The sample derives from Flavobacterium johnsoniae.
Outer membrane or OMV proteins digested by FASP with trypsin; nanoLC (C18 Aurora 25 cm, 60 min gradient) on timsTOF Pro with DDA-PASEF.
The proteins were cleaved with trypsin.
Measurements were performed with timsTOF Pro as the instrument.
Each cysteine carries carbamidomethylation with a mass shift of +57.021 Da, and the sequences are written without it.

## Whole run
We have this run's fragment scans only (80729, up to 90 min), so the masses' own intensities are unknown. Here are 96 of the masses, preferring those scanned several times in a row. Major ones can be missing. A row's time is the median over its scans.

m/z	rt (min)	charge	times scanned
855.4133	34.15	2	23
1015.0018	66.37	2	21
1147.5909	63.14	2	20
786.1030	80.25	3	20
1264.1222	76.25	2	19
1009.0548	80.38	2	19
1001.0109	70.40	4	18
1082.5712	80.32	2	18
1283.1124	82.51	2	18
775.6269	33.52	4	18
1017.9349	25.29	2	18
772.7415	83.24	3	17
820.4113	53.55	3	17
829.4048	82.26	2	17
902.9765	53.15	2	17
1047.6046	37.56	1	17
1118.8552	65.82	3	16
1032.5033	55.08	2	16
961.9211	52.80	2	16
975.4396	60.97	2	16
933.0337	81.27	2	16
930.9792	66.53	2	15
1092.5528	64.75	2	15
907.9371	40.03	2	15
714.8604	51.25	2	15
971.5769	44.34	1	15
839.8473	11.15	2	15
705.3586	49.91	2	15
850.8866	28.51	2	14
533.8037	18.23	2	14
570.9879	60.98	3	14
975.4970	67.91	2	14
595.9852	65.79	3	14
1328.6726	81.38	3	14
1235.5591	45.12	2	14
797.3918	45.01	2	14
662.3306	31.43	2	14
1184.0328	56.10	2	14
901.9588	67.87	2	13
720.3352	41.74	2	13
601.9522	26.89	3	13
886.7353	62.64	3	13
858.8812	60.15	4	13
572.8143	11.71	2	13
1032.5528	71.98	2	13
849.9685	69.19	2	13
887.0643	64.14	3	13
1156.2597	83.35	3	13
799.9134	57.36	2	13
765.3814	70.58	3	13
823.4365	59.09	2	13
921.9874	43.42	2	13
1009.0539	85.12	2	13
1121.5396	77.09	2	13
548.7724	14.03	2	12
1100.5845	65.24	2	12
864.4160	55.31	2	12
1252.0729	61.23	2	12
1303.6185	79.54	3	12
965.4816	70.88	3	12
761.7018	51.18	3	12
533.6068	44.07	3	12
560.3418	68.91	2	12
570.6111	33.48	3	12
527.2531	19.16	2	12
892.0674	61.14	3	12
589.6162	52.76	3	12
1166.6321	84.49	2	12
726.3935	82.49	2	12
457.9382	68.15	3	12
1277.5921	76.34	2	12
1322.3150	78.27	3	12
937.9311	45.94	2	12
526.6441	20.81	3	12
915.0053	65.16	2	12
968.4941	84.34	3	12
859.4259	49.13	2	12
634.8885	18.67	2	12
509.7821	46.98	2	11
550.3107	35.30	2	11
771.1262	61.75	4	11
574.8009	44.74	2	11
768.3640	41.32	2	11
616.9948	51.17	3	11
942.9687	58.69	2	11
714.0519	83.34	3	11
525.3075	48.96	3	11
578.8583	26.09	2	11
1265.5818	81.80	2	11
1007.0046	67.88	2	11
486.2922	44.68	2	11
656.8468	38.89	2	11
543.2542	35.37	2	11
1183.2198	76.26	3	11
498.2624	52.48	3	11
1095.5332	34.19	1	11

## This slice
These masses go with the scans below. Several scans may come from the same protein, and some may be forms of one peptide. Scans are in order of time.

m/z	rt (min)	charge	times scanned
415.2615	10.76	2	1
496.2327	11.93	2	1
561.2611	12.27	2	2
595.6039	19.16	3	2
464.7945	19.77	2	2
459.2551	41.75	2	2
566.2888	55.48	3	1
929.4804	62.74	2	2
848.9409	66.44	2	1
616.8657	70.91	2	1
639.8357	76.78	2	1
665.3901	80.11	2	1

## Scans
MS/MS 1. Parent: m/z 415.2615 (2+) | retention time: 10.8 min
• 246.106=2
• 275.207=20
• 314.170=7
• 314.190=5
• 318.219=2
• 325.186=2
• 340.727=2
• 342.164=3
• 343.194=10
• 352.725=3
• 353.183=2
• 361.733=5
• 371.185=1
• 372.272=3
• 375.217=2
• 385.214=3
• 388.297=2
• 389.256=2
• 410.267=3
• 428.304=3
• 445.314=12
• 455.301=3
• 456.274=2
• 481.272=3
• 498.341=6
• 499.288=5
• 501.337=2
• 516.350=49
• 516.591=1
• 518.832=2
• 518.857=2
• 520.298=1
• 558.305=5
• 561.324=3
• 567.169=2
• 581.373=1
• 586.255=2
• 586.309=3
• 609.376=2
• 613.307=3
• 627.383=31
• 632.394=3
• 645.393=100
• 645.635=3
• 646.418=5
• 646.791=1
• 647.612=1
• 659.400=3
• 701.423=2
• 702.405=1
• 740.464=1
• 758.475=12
Putative peptide: ALEAGLKK
Certainty: confident, 99%
Peak labels:
y2: 275.207
b3: 314.170
y6-18^2: 314.190
y3: 388.297
y4: 445.314
y5: 516.350
y6-18: 627.383
y6: 645.393
y7-18: 740.464
y7: 758.475

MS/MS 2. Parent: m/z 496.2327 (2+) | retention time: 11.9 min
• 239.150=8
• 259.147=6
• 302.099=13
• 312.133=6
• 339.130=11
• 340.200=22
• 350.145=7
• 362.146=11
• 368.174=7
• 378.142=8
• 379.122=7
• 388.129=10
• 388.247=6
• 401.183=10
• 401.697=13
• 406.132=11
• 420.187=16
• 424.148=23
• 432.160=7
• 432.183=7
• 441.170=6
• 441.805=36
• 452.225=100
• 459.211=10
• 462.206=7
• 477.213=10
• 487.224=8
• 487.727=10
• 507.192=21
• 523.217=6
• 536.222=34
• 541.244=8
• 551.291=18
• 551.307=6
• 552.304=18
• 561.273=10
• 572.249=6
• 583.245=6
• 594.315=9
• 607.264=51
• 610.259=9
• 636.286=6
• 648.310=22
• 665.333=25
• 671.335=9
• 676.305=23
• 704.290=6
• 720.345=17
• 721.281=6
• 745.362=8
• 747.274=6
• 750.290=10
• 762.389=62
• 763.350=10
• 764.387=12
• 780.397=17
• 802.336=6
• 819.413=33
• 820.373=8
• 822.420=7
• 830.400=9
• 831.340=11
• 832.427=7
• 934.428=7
Putative peptide: GDGPNVYNR
Certainty: confident, 99%
Peak labels:
y7-17^2: 401.697
b5-17: 424.148
b5: 441.170
y3: 452.225
y8-17^2: 459.211
precursor-18^2: 487.224
precursor-17^2: 487.727
b6-17: 523.217
y4: 551.291
y5-17: 648.310
y5: 665.333
y6-17: 745.362
y6: 762.389
y7: 819.413
y8: 934.428

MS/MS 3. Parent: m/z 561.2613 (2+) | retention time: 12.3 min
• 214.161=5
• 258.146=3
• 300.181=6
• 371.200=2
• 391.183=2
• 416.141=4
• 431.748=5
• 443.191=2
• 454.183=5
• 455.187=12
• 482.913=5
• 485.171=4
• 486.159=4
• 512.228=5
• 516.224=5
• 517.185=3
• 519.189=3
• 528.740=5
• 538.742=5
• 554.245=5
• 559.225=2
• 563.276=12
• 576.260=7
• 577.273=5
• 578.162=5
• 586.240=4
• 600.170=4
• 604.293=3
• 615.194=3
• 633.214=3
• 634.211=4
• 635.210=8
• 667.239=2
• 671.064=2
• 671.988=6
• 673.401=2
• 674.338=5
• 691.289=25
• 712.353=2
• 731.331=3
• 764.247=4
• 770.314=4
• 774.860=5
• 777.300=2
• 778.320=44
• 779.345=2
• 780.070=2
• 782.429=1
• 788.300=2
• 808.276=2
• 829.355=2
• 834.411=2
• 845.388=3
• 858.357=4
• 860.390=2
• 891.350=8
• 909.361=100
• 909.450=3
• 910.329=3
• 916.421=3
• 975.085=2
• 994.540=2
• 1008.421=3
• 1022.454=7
Putative peptide: VIMSDGQDEK
Certainty: confident, 99%
Peak labels:
y2-18: 258.146
y3: 391.183
int. DGQD: 416.141
y8^2: 455.187
y5: 576.260
y6: 691.289
b7: 731.331
y7: 778.320
y8-18: 891.350
y8: 909.361
y9: 1022.454

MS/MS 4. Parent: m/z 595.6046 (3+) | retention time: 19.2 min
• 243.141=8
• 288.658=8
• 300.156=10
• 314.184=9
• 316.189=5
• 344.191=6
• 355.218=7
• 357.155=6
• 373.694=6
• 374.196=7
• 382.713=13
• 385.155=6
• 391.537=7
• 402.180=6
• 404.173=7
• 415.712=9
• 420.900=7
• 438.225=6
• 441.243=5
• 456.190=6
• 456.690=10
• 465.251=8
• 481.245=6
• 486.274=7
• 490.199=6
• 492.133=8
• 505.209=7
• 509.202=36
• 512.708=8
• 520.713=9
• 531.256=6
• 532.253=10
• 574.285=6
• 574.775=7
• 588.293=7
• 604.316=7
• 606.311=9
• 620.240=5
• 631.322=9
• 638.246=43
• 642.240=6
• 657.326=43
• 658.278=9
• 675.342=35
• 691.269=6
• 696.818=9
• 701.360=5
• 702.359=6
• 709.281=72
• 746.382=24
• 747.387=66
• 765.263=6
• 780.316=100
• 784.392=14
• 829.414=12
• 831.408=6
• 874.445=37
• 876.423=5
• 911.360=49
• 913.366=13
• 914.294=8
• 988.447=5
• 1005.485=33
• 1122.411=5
Putative peptide: KNTPYAAQMAAEDCSK
Certainty: confident, 99%
Peak labels:
b2: 243.141
b3: 344.191
b7^2: 373.694
int. AAQM: 402.180
b4: 441.243
y8^2: 456.190
y4: 509.202
int. PYAAQ: 531.256
b11^2: 574.285
b5: 604.316
y5-18: 620.240
y5: 638.246
b6-18: 657.326
b6: 675.342
y6-18: 691.269
y6: 709.281
b7: 746.382
y7: 780.316
b8: 874.445
y8: 911.360
b9-17: 988.447
b9: 1005.485

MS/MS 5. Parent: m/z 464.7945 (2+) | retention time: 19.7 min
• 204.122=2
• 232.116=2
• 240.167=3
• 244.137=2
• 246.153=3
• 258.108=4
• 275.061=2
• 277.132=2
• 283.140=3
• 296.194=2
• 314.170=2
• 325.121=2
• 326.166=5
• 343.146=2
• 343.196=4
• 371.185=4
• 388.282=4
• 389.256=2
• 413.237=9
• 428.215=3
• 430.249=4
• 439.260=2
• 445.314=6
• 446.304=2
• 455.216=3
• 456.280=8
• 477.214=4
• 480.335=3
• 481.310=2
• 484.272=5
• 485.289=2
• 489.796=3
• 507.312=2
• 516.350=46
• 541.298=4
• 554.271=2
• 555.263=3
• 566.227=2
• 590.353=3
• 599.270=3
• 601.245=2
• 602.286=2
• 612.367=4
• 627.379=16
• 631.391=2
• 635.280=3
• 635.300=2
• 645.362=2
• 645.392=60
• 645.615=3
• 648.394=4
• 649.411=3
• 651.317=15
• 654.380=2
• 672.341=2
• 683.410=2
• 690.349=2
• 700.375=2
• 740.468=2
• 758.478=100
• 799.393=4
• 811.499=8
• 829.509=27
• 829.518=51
Against scan 1, this peptide measures about 99.07 Da heavier. Recurring here: scan 1's y4, y5, y6 and y7. Moved by the same mass: that scan's b3 to 413.237 (b4 here).
Putative peptide: VALEAGLKK
Certainty: confident, 99%
Peak labels:
int. EAG: 258.108
int. ALE: 314.170
b4: 413.237
y4: 445.314
precursor-17^2: 456.280
b5: 484.272
y5: 516.350
b6: 541.298
y6-18: 627.379
y6: 645.392
b7: 654.380
y7-18: 740.468
y7: 758.478
y8-18: 811.499
y8: 829.518

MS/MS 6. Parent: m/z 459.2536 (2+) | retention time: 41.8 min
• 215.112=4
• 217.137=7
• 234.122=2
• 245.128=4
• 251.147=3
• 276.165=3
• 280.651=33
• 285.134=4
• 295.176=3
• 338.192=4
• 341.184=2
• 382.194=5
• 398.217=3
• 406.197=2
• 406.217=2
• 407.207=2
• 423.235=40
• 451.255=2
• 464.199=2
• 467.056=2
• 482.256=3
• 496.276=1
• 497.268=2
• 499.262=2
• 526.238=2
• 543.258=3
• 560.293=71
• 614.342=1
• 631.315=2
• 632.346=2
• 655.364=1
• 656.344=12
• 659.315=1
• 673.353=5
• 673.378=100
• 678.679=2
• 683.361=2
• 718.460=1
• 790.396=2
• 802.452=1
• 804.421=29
Putative peptide: LMLHFTR
Certainty: confident, 99%
Peak labels:
a2: 217.137
b2: 245.128
y2: 276.165
y4^2: 280.651
int. HF: 285.134
int. LHF: 398.217
y3-17: 406.217
y3: 423.235
y4-17: 543.258
y4: 560.293
y5-18: 655.364
y5-17: 656.344
y5: 673.378
y6: 804.421

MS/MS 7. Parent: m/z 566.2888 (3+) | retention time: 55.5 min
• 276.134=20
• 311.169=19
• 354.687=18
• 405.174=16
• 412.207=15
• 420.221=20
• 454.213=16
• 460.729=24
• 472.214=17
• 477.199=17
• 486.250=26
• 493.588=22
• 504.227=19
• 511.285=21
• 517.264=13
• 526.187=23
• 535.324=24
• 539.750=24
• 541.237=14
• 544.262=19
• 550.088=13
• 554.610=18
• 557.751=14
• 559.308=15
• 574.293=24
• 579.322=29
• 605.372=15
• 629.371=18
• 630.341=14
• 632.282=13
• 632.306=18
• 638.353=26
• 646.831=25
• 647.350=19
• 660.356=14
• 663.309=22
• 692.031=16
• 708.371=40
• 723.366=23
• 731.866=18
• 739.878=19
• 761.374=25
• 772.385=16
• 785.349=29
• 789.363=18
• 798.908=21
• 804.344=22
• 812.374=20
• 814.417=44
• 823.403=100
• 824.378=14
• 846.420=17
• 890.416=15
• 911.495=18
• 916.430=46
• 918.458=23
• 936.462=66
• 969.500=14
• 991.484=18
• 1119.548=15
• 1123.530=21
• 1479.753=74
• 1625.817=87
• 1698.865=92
Putative peptide: AFGEKEVLDEFEKR
Certainty: confident, 99%
Peak labels:
b3: 276.134
y5^2: 354.687
b4: 405.174
y6^2: 412.207
b9-18^2: 486.250
y12^3: 493.588
y9-17^2: 574.293
y4: 579.322
y5: 708.371
y12^2: 739.878
b7: 761.374
y6: 823.403
y7-18: 918.458
y7: 936.462
y13: 1625.817

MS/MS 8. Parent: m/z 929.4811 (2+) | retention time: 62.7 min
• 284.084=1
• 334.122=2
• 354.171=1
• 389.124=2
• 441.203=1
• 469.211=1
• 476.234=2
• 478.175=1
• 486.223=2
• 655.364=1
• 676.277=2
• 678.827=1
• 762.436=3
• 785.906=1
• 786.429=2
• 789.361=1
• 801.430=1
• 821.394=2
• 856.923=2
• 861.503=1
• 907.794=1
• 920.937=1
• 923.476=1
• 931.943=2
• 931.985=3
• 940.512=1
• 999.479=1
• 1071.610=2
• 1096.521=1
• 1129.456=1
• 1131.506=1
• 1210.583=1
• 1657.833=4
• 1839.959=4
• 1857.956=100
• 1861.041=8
Putative peptide: unassigned

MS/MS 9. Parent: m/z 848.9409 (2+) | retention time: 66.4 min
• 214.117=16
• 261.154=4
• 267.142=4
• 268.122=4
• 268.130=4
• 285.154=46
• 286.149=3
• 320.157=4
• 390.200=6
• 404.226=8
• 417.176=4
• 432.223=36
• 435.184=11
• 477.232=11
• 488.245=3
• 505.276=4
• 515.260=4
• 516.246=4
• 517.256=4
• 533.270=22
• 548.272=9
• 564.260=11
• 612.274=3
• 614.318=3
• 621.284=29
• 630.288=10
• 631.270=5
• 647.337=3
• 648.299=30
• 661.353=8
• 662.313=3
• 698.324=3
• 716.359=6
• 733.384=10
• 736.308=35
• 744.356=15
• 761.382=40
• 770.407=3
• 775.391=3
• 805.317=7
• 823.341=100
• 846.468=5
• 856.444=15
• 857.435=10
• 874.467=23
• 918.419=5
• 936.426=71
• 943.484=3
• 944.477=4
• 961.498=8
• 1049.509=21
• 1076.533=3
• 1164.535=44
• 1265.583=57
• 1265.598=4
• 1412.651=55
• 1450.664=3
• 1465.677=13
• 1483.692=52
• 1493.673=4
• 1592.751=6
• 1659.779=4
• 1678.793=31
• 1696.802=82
Putative peptide: AFGEKEVLDEFEKR
Certainty: likely, 65%
Alternative assignments: AFGKEEVLDEFEKR (unlikely, 5%); other (unlikely, 30%)
These differ by one swap of neighbours.
Peak labels (first sequence):
a5: 505.276
b5-18: 515.260
b5-17: 516.246
b5: 533.270
b6: 662.313
a7: 733.384
b7-17: 744.356
b7: 761.382
a8: 846.468
b8-17: 857.435
b8: 874.467
b11: 1265.598
Probably mixed in: NVAFTDILSDGSSENK (2+, m/z 848.90): b2 214.117, y2 261.154, b3 285.154, y3 390.200, b4 432.223, y4 477.232, y5 564.260, y6 621.284, b6 648.299, y7 736.308, y8 823.341, y9 936.426, b9 961.498, y10 1049.509, y11 1164.535, y12 1265.583, y13 1412.651, y14 1483.692

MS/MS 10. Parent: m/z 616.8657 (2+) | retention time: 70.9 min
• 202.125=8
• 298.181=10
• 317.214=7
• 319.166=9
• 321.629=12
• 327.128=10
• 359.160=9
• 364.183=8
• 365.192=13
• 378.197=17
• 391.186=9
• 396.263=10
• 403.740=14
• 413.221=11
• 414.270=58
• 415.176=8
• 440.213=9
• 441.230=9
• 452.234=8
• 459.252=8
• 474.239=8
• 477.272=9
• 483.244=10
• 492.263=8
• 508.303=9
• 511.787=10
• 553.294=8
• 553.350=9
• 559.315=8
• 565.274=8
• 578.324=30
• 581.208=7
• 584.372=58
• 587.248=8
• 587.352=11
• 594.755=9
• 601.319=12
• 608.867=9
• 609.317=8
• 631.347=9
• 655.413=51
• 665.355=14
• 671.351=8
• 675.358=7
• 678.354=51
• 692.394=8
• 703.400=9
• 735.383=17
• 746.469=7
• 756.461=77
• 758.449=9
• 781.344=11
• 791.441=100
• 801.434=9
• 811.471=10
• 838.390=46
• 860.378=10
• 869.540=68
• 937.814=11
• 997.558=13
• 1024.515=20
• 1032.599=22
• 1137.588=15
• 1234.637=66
Putative peptide: SLYLTAGIPIGK
Certainty: confident, 99%
Peak labels:
y3: 317.214
b3: 364.183
y4: 414.270
b4-18: 459.252
b4: 477.272
y10-17^2: 508.303
b5: 578.324
y6: 584.372
b6-18: 631.347
y7: 655.413
y8: 756.461
y9: 869.540
y10: 1032.599

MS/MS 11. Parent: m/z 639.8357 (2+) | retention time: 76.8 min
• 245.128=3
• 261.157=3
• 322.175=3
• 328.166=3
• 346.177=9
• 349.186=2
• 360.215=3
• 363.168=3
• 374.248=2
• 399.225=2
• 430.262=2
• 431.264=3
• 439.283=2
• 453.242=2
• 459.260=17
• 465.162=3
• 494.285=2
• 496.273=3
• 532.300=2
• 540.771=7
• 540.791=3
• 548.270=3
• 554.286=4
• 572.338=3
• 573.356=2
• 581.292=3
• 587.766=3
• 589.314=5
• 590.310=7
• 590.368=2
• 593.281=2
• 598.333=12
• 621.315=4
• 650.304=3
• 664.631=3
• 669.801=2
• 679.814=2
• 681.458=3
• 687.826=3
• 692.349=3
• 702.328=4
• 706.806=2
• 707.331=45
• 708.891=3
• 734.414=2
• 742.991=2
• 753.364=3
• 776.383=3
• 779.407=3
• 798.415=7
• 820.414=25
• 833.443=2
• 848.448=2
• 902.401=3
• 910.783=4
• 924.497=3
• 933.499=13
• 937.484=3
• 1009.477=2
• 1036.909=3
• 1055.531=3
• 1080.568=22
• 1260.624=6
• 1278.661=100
Putative peptide: TPFILGWTGMR
Certainty: confident, 99%
Peak labels:
b3-18: 328.166
b3: 346.177
a4: 431.264
b4: 459.260
y9^2: 540.791
y10^2: 589.314
y5: 650.304
y6: 707.331
y7: 820.414
y8: 933.499
y9: 1080.568
precursor: 1278.661

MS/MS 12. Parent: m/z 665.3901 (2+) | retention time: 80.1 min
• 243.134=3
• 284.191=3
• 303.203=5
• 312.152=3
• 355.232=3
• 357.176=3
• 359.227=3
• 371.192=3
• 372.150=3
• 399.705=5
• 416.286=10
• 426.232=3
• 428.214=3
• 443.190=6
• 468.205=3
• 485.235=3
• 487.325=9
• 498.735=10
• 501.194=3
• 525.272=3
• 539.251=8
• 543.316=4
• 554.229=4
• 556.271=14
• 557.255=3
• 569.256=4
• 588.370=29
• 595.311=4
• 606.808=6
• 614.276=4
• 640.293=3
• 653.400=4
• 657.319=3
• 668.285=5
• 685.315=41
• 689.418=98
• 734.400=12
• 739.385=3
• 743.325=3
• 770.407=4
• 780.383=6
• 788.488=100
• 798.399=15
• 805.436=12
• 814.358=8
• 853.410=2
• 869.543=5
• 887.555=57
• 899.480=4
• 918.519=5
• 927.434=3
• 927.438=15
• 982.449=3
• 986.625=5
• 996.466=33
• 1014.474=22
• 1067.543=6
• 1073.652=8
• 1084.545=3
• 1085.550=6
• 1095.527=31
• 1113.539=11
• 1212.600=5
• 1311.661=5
Putative peptide: GIIQIAPLAFMR
Certainty: probable, 90%
Peak labels:
b3: 284.191
y6: 734.400
b8-18: 788.488
y7: 805.436
y8: 918.519

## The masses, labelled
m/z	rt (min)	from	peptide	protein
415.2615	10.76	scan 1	ALEAGLKK	rpsK
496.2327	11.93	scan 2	GDGPNVYNR	Outer membrane protein beta-barrel domain-containing protein (A0A1M5MNS3)
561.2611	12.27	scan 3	VIMSDGQDEK	PhoH-like protein (A0A1M7FNI2)
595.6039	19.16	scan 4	KNTPYAAQMAAEDCSK	rpsK
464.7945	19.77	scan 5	VALEAGLKK	rpsK
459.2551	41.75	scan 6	LMLHFTR	PhoH-like protein (A0A1M7FNI2)
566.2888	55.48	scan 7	AFGEKEVLDEFEKR	PhoH-like protein (A0A1M7FNI2)
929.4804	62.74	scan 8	unknown	-
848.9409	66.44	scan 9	AFGEKEVLDEFEKR (uncertain)	PhoH-like protein (A0A1M7FNI2), if the peptide is right
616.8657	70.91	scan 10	SLYLTAGIPIGK	Outer membrane protein beta-barrel domain-containing protein (A0A1M5MNS3)
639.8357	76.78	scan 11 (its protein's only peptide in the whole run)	TPFILGWTGMR	Na+/H+ antiporter (A0A1J7BZG3) (rests on one peptide)
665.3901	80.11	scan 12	GIIQIAPLAFMR	PhoH-like protein (A0A1M7FNI2)

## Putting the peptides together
- Scans 1, 4 and 5: 3 peptides of Small ribosomal subunit protein uS11 (rpsK, A5FN17). These scans cover residues 55-79 of its 127 residues.
- Scans 2 and 10: 2 peptides of Outer membrane protein beta-barrel domain-containing protein (SAMN05444388_104234, A0A1M5MNS3). These scans cover residues 195-215 of its 244 residues.
- Scans 3, 6, 7 and 12: 4 peptides of PhoH-like protein (SAMN05444388_12114, A0A1M7FNI2). These scans cover residues 45-58, 62-68, 80-89 and 208-219 of its 316 residues. Scan 9 may belong here too.